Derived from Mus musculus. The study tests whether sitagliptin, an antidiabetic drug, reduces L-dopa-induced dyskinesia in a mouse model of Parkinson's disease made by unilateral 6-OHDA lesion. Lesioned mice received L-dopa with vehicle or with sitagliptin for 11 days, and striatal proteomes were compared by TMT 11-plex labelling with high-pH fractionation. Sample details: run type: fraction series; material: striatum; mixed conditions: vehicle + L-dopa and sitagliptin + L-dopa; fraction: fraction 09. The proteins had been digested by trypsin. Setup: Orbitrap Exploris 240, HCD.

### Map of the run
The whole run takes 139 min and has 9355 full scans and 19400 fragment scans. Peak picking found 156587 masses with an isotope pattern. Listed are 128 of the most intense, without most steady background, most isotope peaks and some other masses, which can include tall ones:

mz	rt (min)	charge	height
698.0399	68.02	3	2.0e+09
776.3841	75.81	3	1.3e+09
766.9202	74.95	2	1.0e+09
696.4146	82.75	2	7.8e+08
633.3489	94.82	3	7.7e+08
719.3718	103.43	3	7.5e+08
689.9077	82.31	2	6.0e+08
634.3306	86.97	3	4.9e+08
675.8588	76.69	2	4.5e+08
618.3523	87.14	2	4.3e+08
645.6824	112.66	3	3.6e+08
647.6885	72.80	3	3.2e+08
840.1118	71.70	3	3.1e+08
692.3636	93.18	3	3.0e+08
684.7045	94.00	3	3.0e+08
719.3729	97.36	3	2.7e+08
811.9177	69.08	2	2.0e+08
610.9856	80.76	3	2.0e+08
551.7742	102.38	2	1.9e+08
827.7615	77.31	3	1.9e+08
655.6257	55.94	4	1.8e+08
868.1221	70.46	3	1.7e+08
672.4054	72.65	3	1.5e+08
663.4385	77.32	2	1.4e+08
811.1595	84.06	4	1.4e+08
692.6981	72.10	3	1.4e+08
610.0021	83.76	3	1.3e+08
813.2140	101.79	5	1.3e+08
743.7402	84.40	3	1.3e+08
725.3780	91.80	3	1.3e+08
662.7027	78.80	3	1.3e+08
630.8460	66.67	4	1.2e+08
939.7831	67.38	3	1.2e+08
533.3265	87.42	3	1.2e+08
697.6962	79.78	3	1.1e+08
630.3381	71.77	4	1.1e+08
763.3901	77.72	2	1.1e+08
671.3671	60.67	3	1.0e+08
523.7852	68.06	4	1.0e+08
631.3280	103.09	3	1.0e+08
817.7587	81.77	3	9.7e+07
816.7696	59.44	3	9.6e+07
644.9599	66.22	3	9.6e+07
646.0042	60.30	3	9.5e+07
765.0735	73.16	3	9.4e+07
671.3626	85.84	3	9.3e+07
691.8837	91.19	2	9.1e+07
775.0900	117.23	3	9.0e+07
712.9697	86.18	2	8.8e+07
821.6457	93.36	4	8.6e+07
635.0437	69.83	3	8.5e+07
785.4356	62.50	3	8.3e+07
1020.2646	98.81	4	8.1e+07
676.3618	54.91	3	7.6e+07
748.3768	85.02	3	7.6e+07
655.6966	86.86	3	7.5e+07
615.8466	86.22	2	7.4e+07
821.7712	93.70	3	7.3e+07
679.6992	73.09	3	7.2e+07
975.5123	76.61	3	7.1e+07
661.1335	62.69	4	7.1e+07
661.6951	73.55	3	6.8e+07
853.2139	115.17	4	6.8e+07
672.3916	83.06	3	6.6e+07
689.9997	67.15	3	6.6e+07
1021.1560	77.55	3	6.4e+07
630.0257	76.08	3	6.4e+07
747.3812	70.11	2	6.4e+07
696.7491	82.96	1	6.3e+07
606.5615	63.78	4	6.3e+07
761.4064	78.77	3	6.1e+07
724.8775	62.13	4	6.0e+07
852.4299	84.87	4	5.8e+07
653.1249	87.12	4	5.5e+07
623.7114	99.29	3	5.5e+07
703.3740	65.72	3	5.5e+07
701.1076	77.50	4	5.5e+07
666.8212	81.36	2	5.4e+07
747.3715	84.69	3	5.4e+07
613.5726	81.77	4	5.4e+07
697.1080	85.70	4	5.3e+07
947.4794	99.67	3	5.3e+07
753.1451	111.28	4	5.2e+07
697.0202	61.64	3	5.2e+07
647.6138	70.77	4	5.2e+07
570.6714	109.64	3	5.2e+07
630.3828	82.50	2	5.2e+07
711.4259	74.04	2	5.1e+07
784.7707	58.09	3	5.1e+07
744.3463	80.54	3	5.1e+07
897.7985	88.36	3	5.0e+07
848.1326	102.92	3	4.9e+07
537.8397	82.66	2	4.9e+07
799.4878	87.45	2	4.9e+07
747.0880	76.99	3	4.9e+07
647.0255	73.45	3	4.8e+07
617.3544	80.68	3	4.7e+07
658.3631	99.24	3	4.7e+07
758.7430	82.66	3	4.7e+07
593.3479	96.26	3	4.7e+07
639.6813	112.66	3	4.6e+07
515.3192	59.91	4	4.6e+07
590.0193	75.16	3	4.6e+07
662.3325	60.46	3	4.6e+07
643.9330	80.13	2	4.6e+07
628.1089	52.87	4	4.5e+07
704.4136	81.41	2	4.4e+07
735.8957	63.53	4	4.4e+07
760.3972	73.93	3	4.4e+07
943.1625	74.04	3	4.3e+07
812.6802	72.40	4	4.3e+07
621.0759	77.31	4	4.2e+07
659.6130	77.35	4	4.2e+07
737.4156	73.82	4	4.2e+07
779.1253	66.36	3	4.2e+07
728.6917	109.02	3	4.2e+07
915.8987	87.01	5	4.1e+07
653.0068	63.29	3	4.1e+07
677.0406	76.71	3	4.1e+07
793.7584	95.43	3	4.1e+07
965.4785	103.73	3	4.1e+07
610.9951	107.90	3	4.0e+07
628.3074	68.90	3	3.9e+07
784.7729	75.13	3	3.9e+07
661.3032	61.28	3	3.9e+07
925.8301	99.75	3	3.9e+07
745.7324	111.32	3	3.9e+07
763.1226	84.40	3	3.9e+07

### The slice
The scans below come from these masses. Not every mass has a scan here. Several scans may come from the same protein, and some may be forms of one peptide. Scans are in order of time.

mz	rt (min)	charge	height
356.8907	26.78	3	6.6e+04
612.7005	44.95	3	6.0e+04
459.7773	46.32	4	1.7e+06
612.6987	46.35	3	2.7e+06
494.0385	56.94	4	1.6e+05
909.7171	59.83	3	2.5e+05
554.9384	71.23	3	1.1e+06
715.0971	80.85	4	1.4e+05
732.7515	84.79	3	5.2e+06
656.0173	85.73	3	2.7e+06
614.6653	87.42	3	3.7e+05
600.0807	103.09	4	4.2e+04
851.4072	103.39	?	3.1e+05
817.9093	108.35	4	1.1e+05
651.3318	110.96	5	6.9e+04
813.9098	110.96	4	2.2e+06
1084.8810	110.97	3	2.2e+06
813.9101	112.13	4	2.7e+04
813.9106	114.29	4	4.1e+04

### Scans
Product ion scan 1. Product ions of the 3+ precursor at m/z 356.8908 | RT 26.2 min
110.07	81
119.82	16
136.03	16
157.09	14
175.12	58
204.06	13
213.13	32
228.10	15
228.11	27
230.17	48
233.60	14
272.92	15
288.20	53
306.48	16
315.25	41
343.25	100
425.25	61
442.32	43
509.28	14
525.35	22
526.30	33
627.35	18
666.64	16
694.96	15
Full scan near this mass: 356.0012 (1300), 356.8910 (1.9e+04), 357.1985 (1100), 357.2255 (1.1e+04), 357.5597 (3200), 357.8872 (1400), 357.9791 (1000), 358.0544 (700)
Proposed sequence: (tmt)-IVTTHIR
Chance of being right: 0.99
Source protein: Dynamin-1 (Dnm1, P39053)
What each peak is:
* 175.12 = y1
* 288.20 = y2
* 425.25 = y3
* 213.13 = y3++
* 526.30 = y4
* 627.35 = y5
* 343.25 = b1
* 442.32 = b2
* 509.28 = y4-NH3
* 525.35 = b3-H2O
* 315.25 = a1
* 110.07 = immonium H
* 230.17 = whole tag

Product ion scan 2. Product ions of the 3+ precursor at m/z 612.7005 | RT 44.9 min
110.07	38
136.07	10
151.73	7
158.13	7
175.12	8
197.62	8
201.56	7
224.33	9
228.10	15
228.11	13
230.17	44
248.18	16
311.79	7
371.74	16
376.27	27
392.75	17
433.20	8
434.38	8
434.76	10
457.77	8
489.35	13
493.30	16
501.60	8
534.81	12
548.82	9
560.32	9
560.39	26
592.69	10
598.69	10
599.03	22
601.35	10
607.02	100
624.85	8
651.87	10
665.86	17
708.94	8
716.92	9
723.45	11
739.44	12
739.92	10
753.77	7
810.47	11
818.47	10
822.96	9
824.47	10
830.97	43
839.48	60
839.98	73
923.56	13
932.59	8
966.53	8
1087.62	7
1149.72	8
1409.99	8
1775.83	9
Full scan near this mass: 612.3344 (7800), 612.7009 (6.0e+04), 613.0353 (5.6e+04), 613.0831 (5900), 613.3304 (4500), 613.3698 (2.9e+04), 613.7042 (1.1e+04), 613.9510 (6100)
Proposed sequence: (tmt)-ELRREISYAIK(tmt)
Chance of being right: 0.99
Source protein: Dynamin-1 (Dnm1, P39053) (or a close relative)
What each peak is:
* 376.27 = y1
* 489.35 = y2
* 560.39 = y3
* 723.45 = y4
* 810.47 = y5
* 923.56 = y6
* 739.44 = y10++
* 493.30 = y10+++
* 392.75 = b4++
* 548.82 = b7-NH3++
* 665.86 = b9-NH3++
* 607.02 = prec-NH3+++
* 136.07 = immonium Y
* 230.17 = whole tag

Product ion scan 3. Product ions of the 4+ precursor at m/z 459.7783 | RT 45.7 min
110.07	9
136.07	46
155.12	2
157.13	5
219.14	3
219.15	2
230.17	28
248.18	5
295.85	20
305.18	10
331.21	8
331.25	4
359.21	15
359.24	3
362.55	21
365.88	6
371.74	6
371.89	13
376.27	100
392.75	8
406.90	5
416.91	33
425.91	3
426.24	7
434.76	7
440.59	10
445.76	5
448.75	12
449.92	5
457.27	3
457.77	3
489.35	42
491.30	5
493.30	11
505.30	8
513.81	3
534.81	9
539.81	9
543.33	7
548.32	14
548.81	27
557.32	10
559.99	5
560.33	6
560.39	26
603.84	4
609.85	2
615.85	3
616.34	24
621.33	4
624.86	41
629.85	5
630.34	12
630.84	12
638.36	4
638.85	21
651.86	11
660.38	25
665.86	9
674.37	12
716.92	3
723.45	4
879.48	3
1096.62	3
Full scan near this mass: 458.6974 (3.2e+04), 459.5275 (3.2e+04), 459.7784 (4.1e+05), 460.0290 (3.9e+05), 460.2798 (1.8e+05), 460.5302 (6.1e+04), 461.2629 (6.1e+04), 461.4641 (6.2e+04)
Same neutral mass as scan 2, in a different charge state. Recurring here: scan 2's b4++, y1, y2, y3, y4 and y10+++.
Proposed sequence: (tmt)-ELRREISYAIK(tmt)
Chance of being right: 0.99
Source protein: Dynamin-1 (Dnm1, P39053) (or a close relative)
What each peak is:
* 376.27 = y1
* 489.35 = y2
* 560.39 = y3
* 723.45 = y4
* 493.30 = y10+++
* 359.21 = b1
* 392.75 = b4++
* 457.27 = b5++
* 305.18 = b5+++
* 513.81 = b6++
* 557.32 = b7++
* 371.89 = b7+++
* 638.85 = b8++
* 426.24 = b8+++
* 674.37 = b9++
* 449.92 = b9+++
* 359.24 = y1-NH3
* 448.75 = b5-NH3++
* 505.30 = b6-NH3++
* 1096.62 = b7-NH3
* 548.32 = b7-H2O++
* 548.81 = b7-NH3++
* 629.85 = b8-H2O++
* 630.34 = b8-NH3++
* 665.86 = b9-NH3++
* 331.21 = a1
* 136.07 = immonium Y
* 230.17 = whole tag
* 457.77 = b5++ 13C
* 630.84 = b8-NH3++ 13C

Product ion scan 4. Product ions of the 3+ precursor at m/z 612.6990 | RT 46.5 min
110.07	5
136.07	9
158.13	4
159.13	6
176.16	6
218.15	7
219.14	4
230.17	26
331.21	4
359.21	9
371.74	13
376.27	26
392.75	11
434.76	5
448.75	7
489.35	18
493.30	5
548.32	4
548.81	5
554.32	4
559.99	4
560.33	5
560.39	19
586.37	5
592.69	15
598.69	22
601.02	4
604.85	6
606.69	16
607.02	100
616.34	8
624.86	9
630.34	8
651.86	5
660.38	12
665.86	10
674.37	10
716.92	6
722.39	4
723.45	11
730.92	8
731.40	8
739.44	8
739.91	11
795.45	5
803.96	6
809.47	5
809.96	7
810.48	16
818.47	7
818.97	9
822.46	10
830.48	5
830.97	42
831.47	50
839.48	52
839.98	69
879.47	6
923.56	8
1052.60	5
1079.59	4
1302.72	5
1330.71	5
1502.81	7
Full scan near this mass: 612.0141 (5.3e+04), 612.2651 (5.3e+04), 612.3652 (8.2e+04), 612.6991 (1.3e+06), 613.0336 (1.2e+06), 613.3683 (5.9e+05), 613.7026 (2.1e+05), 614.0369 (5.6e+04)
The same precursor as scan 2, but 2 min later. The peaks in common include scan 2's y1, y2, y3, y4, y5, y6, y10++ and y10+++.
Proposed sequence: (tmt)-ELRREISYAIK(tmt)
Chance of being right: 0.99
Source protein: Dynamin-1 (Dnm1, P39053) (or a close relative)
What each peak is:
* 376.27 = y1
* 489.35 = y2
* 560.39 = y3
* 723.45 = y4
* 810.48 = y5
* 923.56 = y6
* 1052.60 = y7
* 604.85 = y8++
* 739.44 = y10++
* 493.30 = y10+++
* 359.21 = b1
* 392.75 = b4++
* 674.37 = b9++
* 730.92 = b10++
* 448.75 = b5-NH3++
* 548.32 = b7-H2O++
* 548.81 = b7-NH3++
* 630.34 = b8-NH3++
* 1330.71 = b9-NH3
* 665.86 = b9-NH3++
* 722.39 = b10-NH3++
* 331.21 = a1
* 606.69 = prec-H2O+++
* 607.02 = prec-NH3+++
* 136.07 = immonium Y
* 230.17 = whole tag

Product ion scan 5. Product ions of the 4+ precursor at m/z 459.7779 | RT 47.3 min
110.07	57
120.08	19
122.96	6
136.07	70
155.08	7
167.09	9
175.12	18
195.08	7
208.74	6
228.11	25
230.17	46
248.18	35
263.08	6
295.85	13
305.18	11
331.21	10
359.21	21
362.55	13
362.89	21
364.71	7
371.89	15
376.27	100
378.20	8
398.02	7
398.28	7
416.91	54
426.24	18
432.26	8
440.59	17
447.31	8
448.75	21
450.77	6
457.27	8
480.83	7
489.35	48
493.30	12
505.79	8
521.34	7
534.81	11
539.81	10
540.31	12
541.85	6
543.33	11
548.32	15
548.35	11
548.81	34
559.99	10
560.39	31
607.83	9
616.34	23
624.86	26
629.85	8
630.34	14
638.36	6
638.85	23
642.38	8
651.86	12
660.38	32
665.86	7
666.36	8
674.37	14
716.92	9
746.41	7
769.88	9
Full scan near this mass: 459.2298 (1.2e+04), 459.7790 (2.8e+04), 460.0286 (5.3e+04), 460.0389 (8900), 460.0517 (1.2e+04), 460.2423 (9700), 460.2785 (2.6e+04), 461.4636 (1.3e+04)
The same precursor as scan 3, but 2 min later. Recurring here: that scan's b7+++, b8++, b8+++, b9++, y1, y2, y3 and y10+++.
Proposed sequence: (tmt)-ELRREISYAIK(tmt)
Chance of being right: 0.95
Source protein: Dynamin-1 (Dnm1, P39053) (or a close relative)
What each peak is:
* 376.27 = y1
* 489.35 = y2
* 560.39 = y3
* 493.30 = y10+++
* 359.21 = b1
* 457.27 = b5++
* 305.18 = b5+++
* 371.89 = b7+++
* 638.85 = b8++
* 426.24 = b8+++
* 674.37 = b9++
* 448.75 = b5-NH3++
* 548.32 = b7-H2O++
* 548.81 = b7-NH3++
* 629.85 = b8-H2O++
* 630.34 = b8-NH3++
* 665.86 = b9-NH3++
* 331.21 = a1
* 136.07 = immonium Y
* 230.17 = whole tag
* 666.36 = b9-NH3++ 13C

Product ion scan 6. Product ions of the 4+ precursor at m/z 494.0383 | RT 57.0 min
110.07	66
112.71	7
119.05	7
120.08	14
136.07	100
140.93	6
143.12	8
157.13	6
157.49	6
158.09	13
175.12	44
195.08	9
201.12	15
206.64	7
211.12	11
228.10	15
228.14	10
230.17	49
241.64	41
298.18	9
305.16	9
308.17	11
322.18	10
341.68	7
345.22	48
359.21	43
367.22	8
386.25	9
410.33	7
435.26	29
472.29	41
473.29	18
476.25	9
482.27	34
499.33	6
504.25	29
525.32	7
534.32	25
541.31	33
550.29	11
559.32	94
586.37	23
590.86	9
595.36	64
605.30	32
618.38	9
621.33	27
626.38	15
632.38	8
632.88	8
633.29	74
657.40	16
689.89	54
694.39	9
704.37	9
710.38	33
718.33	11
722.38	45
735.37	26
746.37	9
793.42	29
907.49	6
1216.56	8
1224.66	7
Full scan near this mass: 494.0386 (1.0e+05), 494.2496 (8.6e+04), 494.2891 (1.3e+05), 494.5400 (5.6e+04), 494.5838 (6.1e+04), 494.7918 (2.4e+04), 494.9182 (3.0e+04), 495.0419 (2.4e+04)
Proposed sequence: (tmt)-EISYAIK(tmt)N(deam)IHGIR
Chance of being right: 0.99
Source protein: Dynamin-1 (Dnm1, P39053) (or a close relative)
What each peak is:
* 175.12 = y1
* 345.22 = y3
* 482.27 = y4
* 241.64 = y4++
* 595.36 = y5
* 298.18 = y5++
* 710.38 = y6
* 534.32 = y7++
* 590.86 = y8++
* 626.38 = y9++
* 359.21 = b1
* 472.29 = b2
* 559.32 = b3
* 722.38 = b4
* 793.42 = b5
* 632.38 = b7++
* 689.89 = b8++
* 158.09 = y1-NH3
* 541.31 = b3-H2O
* 704.37 = b4-H2O
* 694.39 = a4
* 195.08 = HG internal
* 201.12 = IS internal
* 308.17 = IHG internal
* 473.29 = K(tmt)N(deam) internal
* 586.37 = IK(tmt)N(deam) internal
* 657.40 = AIK(tmt)N(deam) internal
* 110.07 = immonium H
* 136.07 = immonium Y
* 230.17 = whole tag
* 632.88 = b7++ 13C

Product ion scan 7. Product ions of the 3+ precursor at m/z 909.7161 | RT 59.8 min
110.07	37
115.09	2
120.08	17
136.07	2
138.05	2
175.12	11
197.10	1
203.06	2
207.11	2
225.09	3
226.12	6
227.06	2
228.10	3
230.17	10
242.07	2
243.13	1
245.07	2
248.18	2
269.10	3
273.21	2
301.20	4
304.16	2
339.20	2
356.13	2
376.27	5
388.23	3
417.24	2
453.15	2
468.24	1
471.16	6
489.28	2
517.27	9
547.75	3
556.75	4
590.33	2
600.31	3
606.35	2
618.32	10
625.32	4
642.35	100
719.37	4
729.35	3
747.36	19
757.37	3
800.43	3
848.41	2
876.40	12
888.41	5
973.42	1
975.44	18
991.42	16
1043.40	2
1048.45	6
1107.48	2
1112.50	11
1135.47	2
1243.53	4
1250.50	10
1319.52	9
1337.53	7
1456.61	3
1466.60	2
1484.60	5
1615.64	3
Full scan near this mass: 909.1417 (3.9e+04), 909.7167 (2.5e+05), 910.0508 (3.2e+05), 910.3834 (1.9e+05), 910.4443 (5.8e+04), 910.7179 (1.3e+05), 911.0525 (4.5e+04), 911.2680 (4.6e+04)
Proposed sequence: (tmt)-ASETEEN(deam)GSDSFMHSMDPQLER
Chance of being right: 0.99
Source protein: Dynamin-1 (Dnm1, P39053)
What each peak is:
* 175.12 = y1
* 304.16 = y2
* 417.24 = y3
* 642.35 = y5
* 757.37 = y6
* 888.41 = y7
* 975.44 = y8
* 1112.50 = y9
* 556.75 = y9++
* 1243.53 = y10
* 301.20 = b1
* 388.23 = b2
* 517.27 = b3
* 618.32 = b4
* 747.36 = b5
* 876.40 = b6
* 991.42 = b7
* 1048.45 = b8
* 1135.47 = b9
* 1250.50 = b10
* 1337.53 = b11
* 1484.60 = b12
* 1615.64 = b13
* 1043.40 = b17++
* 625.32 = y5-NH3
* 547.75 = y9-H2O++
* 600.31 = b4-H2O
* 729.35 = b5-H2O
* 973.42 = b7-H2O
* 1319.52 = b11-H2O
* 1466.60 = b12-H2O
* 273.21 = a1
* 489.28 = a3
* 590.33 = a4
* 719.37 = a5
* 848.41 = a6
* 1107.48 = a9
* 1456.61 = a12
* 197.10 = HS-CO internal
* 203.06 = SD internal
* 225.09 = HS internal
* 226.12 = PQ internal
* 227.06 = EN(deam)-H2O internal
* 243.13 = LE internal
* 245.07 = EN(deam) internal
* 269.10 = MH internal
* 339.20 = PQL internal
* 356.13 = MHS internal
* 468.24 = PQLE internal
* 471.16 = HSMD internal
* 110.07 = immonium H
* 120.08 = immonium F
* 230.17 = whole tag

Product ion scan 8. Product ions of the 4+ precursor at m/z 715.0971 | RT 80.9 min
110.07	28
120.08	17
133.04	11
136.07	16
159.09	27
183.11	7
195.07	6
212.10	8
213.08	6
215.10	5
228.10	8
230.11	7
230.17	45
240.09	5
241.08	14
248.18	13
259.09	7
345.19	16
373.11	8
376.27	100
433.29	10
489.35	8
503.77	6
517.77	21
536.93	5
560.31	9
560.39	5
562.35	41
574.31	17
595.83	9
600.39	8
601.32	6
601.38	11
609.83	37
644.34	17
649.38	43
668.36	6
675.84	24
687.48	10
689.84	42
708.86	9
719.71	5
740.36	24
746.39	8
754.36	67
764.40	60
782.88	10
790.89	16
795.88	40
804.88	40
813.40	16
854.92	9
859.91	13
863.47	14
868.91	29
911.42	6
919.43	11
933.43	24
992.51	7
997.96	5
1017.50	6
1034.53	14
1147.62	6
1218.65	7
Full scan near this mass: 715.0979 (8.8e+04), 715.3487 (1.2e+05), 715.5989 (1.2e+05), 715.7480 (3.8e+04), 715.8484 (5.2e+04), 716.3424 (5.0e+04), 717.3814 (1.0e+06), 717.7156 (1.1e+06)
Proposed sequence: (tmt)-DYRQLELAC(cam)ETQEEVDSWK(tmt)
Chance of being right: 0.99
Source protein: Dynamin-1 (Dnm1, P39053)
What each peak is:
* 376.27 = y1
* 562.35 = y2
* 649.38 = y3
* 764.40 = y4
* 863.47 = y5
* 992.51 = y6
* 345.19 = b1
* 1034.53 = b6
* 517.77 = b6++
* 1147.62 = b7
* 574.31 = b7++
* 1218.65 = b8
* 609.83 = b8++
* 689.84 = b9++
* 754.36 = b10++
* 804.88 = b11++
* 868.91 = b12++
* 933.43 = b13++
* 997.96 = b14++
* 746.39 = y4-H2O
* 1017.50 = b6-NH3
* 795.88 = b11-H2O++
* 859.91 = b12-H2O++
* 212.10 = TQ-H2O internal
* 215.10 = VD internal
* 230.11 = TQ internal
* 241.08 = EE-H2O internal
* 259.09 = EE internal
* 133.04 = immonium C(cam)
* 136.07 = immonium Y
* 159.09 = immonium W
* 230.17 = whole tag

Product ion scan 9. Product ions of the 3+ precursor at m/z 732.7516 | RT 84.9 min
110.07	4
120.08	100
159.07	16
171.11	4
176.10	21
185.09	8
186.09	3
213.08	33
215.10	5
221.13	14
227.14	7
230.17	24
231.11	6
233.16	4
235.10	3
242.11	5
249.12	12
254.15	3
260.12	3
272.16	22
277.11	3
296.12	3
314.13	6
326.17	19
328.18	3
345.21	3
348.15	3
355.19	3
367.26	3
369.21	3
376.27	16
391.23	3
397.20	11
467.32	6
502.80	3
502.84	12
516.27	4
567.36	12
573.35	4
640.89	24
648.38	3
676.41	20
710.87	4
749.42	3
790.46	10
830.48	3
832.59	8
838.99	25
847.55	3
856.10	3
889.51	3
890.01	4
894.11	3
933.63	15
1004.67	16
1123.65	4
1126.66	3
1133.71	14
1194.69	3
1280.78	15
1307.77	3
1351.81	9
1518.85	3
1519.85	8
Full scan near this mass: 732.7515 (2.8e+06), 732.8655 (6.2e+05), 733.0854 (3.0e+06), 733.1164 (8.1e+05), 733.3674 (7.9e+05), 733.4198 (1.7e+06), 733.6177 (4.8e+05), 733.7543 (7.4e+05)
Proposed sequence: TGLFTPDLAFEATVK(tmt)K(tmt)
Chance of being right: 0.99
Source protein: a variant or close relative of Dynamin-1 (Dnm1, P39053)
What each peak is:
* 376.27 = y1
* 367.26 = y2++
* 832.59 = y3
* 933.63 = y4
* 467.32 = y4++
* 1004.67 = y5
* 502.84 = y5++
* 1133.71 = y6
* 567.36 = y6++
* 1280.78 = y7
* 640.89 = y7++
* 1351.81 = y8
* 676.41 = y8++
* 790.46 = y10++
* 838.99 = y11++
* 889.51 = y12++
* 159.07 = b2
* 272.16 = b3
* 830.48 = y11-NH3++
* 254.15 = b3-H2O
* 171.11 = GL internal
* 185.09 = PD-CO internal
* 213.08 = PD internal
* 221.13 = FT-CO internal
* 231.11 = FT-H2O internal
* 249.12 = FT internal
* 277.11 = FE internal
* 296.12 = TPD-H2O internal
* 314.13 = TPD internal
* 326.17 = PDL internal
* 348.15 = AFE internal
* 397.20 = PDLA internal
* 120.08 = immonium F
* 230.17 = whole tag
* 890.01 = y12++ 13C

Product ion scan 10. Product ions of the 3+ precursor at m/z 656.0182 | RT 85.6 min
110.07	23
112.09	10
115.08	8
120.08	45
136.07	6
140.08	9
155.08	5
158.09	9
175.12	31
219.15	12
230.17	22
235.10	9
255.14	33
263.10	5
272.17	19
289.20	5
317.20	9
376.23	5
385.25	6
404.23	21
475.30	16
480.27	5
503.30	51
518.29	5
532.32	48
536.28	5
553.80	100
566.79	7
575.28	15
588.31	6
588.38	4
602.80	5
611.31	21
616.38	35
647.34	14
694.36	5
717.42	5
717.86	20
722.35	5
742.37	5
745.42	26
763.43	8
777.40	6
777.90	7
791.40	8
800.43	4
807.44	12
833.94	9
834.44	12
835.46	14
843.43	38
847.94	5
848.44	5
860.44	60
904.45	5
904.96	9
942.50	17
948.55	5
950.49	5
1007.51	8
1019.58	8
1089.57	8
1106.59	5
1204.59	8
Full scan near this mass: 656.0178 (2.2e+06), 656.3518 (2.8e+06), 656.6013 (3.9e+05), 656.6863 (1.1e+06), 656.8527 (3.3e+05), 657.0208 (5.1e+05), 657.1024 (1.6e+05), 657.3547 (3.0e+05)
Proposed sequence: (tmt)-SSVLEN(deam)FVGRDFLPR
Chance of being right: 0.99
Source protein: Dynamin-1 (Dnm1, P39053) (or a close relative)
What each peak is:
* 175.12 = y1
* 272.17 = y2
* 385.25 = y3
* 532.32 = y4
* 647.34 = y5
* 480.27 = y8++
* 553.80 = y9++
* 611.31 = y10++
* 317.20 = b1
* 404.23 = b2
* 503.30 = b3
* 616.38 = b4
* 745.42 = b5
* 860.44 = b6
* 1007.51 = b7
* 1106.59 = b8
* 717.86 = b11++
* 791.40 = b12++
* 847.94 = b13++
* 158.09 = y1-NH3
* 255.14 = y2-NH3
* 942.50 = y8-NH3
* 1204.59 = y10-NH3
* 602.80 = y10-NH3++
* 289.20 = a1
* 376.23 = a2
* 475.30 = a3
* 588.38 = a4
* 717.42 = a5
* 235.10 = N(deam)F-CO internal
* 263.10 = N(deam)F internal
* 112.09 = immonium R-NH3
* 120.08 = immonium F
* 230.17 = whole tag
* 848.44 = b13++ 13C

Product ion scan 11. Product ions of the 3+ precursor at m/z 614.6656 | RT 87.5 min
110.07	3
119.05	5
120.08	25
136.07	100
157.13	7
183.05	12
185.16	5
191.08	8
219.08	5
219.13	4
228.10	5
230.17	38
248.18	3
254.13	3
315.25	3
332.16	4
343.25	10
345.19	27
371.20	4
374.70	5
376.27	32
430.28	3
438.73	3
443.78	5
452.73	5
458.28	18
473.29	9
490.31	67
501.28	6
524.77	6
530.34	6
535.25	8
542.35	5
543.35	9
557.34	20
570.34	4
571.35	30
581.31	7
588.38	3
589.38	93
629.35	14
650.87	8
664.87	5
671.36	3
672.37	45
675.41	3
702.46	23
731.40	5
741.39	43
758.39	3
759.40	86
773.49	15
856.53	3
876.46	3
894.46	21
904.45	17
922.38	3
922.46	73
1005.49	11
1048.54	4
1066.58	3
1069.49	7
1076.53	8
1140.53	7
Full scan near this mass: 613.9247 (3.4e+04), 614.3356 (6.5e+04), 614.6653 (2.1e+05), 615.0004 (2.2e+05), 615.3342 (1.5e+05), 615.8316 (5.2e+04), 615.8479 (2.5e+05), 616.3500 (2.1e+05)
Proposed sequence: (tmt)-N(deam)LVDSYM(ox)AIVNK(tmt)
Chance of being right: 0.99
Source protein: Dynamin-1 (Dnm1, P39053)
What each peak is:
* 376.27 = y1
* 490.31 = y2
* 589.38 = y3
* 702.46 = y4
* 773.49 = y5
* 345.19 = b1
* 458.28 = b2
* 557.34 = b3
* 672.37 = b4
* 759.40 = b5
* 922.46 = b6
* 1069.49 = b7
* 1140.53 = b8
* 473.29 = y2-NH3
* 856.53 = y6-CH4SO
* 741.39 = b5-H2O
* 904.45 = b6-H2O
* 1005.49 = b7-CH4SO
* 1076.53 = b8-CH4SO
* 430.28 = a2
* 731.40 = a5
* 894.46 = a6
* 191.08 = M(ox)A-CO internal
* 219.08 = M(ox)A internal
* 332.16 = M(ox)AI internal
* 136.07 = immonium Y
* 230.17 = whole tag

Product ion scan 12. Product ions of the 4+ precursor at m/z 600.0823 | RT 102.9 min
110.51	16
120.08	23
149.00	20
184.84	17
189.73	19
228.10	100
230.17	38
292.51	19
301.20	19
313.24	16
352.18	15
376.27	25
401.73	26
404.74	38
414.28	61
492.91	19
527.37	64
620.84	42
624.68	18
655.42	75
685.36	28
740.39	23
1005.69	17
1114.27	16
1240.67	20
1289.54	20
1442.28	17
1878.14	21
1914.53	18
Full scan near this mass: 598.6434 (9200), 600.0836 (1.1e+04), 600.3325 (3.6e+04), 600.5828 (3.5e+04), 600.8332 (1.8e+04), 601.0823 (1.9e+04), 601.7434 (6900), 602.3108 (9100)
Proposed sequence: (tmt)-ALLQM(ox)VQQFAVDFEK(tmt)R
Chance of being right: 0.90
Source protein: Dynamin-1 (Dnm1, P39053) (or a close relative)
What each peak is:
* 404.74 = y4++
* 1240.67 = y8
* 620.84 = y8++
* 301.20 = b1
* 414.28 = b2
* 527.37 = b3
* 655.42 = b4
* 740.39 = y10-NH3++
* 120.08 = immonium F
* 230.17 = whole tag

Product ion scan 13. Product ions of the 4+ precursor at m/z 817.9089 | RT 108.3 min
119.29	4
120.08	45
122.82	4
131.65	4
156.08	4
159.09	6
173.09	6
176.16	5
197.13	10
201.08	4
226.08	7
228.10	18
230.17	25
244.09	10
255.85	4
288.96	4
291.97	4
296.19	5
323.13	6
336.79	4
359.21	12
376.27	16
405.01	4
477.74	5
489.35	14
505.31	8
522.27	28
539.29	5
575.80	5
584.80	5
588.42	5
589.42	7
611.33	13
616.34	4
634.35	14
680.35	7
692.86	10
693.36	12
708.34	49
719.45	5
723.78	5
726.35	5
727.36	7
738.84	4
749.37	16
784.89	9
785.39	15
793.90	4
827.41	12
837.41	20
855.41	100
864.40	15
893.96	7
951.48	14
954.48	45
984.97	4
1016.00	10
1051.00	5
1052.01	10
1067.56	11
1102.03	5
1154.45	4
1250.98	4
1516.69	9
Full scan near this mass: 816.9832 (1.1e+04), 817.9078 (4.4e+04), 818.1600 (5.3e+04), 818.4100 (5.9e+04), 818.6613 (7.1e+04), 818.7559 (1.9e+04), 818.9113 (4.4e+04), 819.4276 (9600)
Proposed sequence: (tmt)-EYWFVLTAENLSW(ox)YK(tmt)DDEEK(tmt)
Chance of being right: 0.90
Source protein: Dynamin-1 (Dnm1, P39053)
What each peak is:
* 376.27 = y1
* 505.31 = y2
* 634.35 = y3
* 749.37 = y4
* 864.40 = y5
* 611.33 = y6++
* 692.86 = y7++
* 793.90 = y8++
* 837.41 = y9++
* 893.96 = y10++
* 1051.00 = y13++
* 359.21 = b1
* 522.27 = b2
* 708.34 = b3
* 855.41 = b4
* 954.48 = b5
* 1067.56 = b6
* 616.34 = y3-H2O
* 784.89 = y8-H2O++
* 680.35 = a3
* 827.41 = a4
* 173.09 = TA internal
* 201.08 = AE internal
* 226.08 = EN-H2O internal
* 244.09 = EN internal
* 120.08 = immonium F
* 159.09 = immonium W
* 230.17 = whole tag
* 693.36 = y7++ 13C
* 785.39 = y8-H2O++ 13C

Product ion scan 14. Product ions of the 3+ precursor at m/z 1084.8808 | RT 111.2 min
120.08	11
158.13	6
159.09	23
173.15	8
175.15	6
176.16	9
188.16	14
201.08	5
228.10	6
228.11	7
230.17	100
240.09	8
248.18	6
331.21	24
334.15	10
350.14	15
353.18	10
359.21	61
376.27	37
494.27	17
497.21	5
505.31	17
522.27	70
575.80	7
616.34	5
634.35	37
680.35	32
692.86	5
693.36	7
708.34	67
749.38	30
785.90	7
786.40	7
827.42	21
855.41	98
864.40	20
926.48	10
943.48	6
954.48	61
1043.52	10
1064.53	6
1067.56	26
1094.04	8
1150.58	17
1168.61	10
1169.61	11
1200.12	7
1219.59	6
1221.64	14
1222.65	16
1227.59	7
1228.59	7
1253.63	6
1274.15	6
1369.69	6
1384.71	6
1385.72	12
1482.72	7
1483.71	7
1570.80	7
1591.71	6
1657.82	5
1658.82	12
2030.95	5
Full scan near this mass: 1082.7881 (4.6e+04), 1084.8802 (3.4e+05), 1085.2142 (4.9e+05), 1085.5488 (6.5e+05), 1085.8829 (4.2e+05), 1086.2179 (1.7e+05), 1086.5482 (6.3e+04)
Relative to scan 13, the neutral mass is about 15.99 Da lighter. The peaks in common include that scan's b5, b6, y1, y2, y3, y4, y5 and y7++. Shifted by that mass, divided by the ion's charge: that scan's y8++ to 785.90.
Proposed sequence: (tmt)-EYWFVLTAENLSWYK(tmt)DDEEK(tmt)
Chance of being right: 0.99
Source protein: Dynamin-1 (Dnm1, P39053)
What each peak is:
* 376.27 = y1
* 505.31 = y2
* 634.35 = y3
* 749.38 = y4
* 864.40 = y5
* 1221.64 = y6
* 1384.71 = y7
* 692.86 = y7++
* 1570.80 = y8
* 785.90 = y8++
* 1657.82 = y9
* 359.21 = b1
* 522.27 = b2
* 708.34 = b3
* 855.41 = b4
* 954.48 = b5
* 1067.56 = b6
* 1168.61 = b7
* 1482.72 = b10
* 616.34 = y3-H2O
* 331.21 = a1
* 494.27 = a2
* 680.35 = a3
* 827.42 = a4
* 926.48 = a5
* 201.08 = AE internal
* 334.15 = WF internal
* 350.14 = YW internal
* 497.21 = YWF internal
* 120.08 = immonium F
* 159.09 = immonium W
* 230.17 = whole tag
* 693.36 = y7++ 13C
* 786.40 = y8++ 13C
* 1169.61 = b7 13C
* 1222.65 = y6 13C

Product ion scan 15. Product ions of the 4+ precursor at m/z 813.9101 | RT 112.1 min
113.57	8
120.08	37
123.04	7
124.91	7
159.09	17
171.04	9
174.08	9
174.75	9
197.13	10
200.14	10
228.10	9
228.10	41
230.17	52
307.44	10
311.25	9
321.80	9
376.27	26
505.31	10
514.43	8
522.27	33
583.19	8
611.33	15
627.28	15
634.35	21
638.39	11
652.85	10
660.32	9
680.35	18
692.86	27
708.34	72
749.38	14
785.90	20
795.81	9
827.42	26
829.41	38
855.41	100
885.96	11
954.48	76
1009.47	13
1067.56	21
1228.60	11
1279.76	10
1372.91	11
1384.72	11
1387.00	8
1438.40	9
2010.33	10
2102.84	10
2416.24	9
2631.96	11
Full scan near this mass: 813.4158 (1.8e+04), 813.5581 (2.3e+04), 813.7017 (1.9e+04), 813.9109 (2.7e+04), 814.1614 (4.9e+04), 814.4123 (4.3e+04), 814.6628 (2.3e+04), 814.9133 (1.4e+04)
The same neutral mass as scan 14, at another charge. Shared peaks include that scan's b6, y1, y2, y3, y4, y7, y7++ and y8++.
Proposed sequence: (tmt)-EYWFVLTAENLSWYK(tmt)DDEEK(tmt)
Chance of being right: 0.99
Source protein: Dynamin-1 (Dnm1, P39053)
What each peak is:
* 376.27 = y1
* 505.31 = y2
* 634.35 = y3
* 749.38 = y4
* 611.33 = y6++
* 1384.72 = y7
* 692.86 = y7++
* 785.90 = y8++
* 829.41 = y9++
* 885.96 = y10++
* 522.27 = b2
* 708.34 = b3
* 855.41 = b4
* 954.48 = b5
* 1067.56 = b6
* 680.35 = a3
* 827.42 = a4
* 120.08 = immonium F
* 159.09 = immonium W
* 230.17 = whole tag

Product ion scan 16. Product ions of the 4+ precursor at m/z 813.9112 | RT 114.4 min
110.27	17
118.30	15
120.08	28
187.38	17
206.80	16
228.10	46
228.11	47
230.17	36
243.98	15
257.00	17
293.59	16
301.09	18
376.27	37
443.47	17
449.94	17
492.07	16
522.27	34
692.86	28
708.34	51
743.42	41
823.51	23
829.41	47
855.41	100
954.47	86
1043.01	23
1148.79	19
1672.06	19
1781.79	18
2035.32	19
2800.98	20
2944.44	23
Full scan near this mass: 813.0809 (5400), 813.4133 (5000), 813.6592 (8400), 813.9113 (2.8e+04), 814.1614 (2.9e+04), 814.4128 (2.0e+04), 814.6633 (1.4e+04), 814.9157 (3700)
Same precursor as scan 15, but 2 min later. The peaks in common include scan 15's b2, b3, b4, b5, y1, y7++ and y9++.
Proposed sequence: (tmt)-EYWFVLTAENLSWYK(tmt)DDEEK(tmt)
Chance of being right: 0.90
Source protein: Dynamin-1 (Dnm1, P39053)
What each peak is:
* 376.27 = y1
* 692.86 = y7++
* 829.41 = y9++
* 1043.01 = y13++
* 522.27 = b2
* 708.34 = b3
* 855.41 = b4
* 954.47 = b5
* 120.08 = immonium F
* 230.17 = whole tag

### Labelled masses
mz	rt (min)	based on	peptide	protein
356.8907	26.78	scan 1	(tmt)-IVTTHIR	Dnm1
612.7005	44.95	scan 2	(tmt)-ELRREISYAIK(tmt)	Dnm1 (or a close relative)
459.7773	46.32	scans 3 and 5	(tmt)-ELRREISYAIK(tmt)	Dnm1 (or a close relative)
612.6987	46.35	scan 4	(tmt)-ELRREISYAIK(tmt)	Dnm1 (or a close relative)
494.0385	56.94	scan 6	(tmt)-EISYAIK(tmt)N(deam)IHGIR	Dnm1 (or a close relative)
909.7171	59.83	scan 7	(tmt)-ASETEEN(deam)GSDSFMHSMDPQLER	Dnm1
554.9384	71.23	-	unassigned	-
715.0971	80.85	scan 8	(tmt)-DYRQLELAC(cam)ETQEEVDSWK(tmt)	Dnm1
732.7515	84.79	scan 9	TGLFTPDLAFEATVK(tmt)K(tmt)	a variant or close relative of Dnm1
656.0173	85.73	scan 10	(tmt)-SSVLEN(deam)FVGRDFLPR	Dnm1 (or a close relative)
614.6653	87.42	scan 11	(tmt)-N(deam)LVDSYM(ox)AIVNK(tmt)	Dnm1
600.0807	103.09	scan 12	(tmt)-ALLQM(ox)VQQFAVDFEK(tmt)R	Dnm1 (or a close relative)
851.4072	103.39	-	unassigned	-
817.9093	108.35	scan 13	(tmt)-EYWFVLTAENLSW(ox)YK(tmt)DDEEK(tmt)	Dnm1
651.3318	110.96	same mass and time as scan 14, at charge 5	(tmt)-EYWFVLTAENLSWYK(tmt)DDEEK(tmt)	Dnm1
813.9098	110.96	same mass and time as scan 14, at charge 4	(tmt)-EYWFVLTAENLSWYK(tmt)DDEEK(tmt)	Dnm1
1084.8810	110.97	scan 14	(tmt)-EYWFVLTAENLSWYK(tmt)DDEEK(tmt)	Dnm1
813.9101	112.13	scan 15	(tmt)-EYWFVLTAENLSWYK(tmt)DDEEK(tmt)	Dnm1
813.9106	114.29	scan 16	(tmt)-EYWFVLTAENLSWYK(tmt)DDEEK(tmt)	Dnm1

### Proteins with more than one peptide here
- Scans 1, 2, 3, 4, 5, 6, 7, 8, 9, 10, 11, 12, 13, 14, 15 and 16: 10 peptides of Dynamin-1 (Dnm1, P39053) or of its close relatives.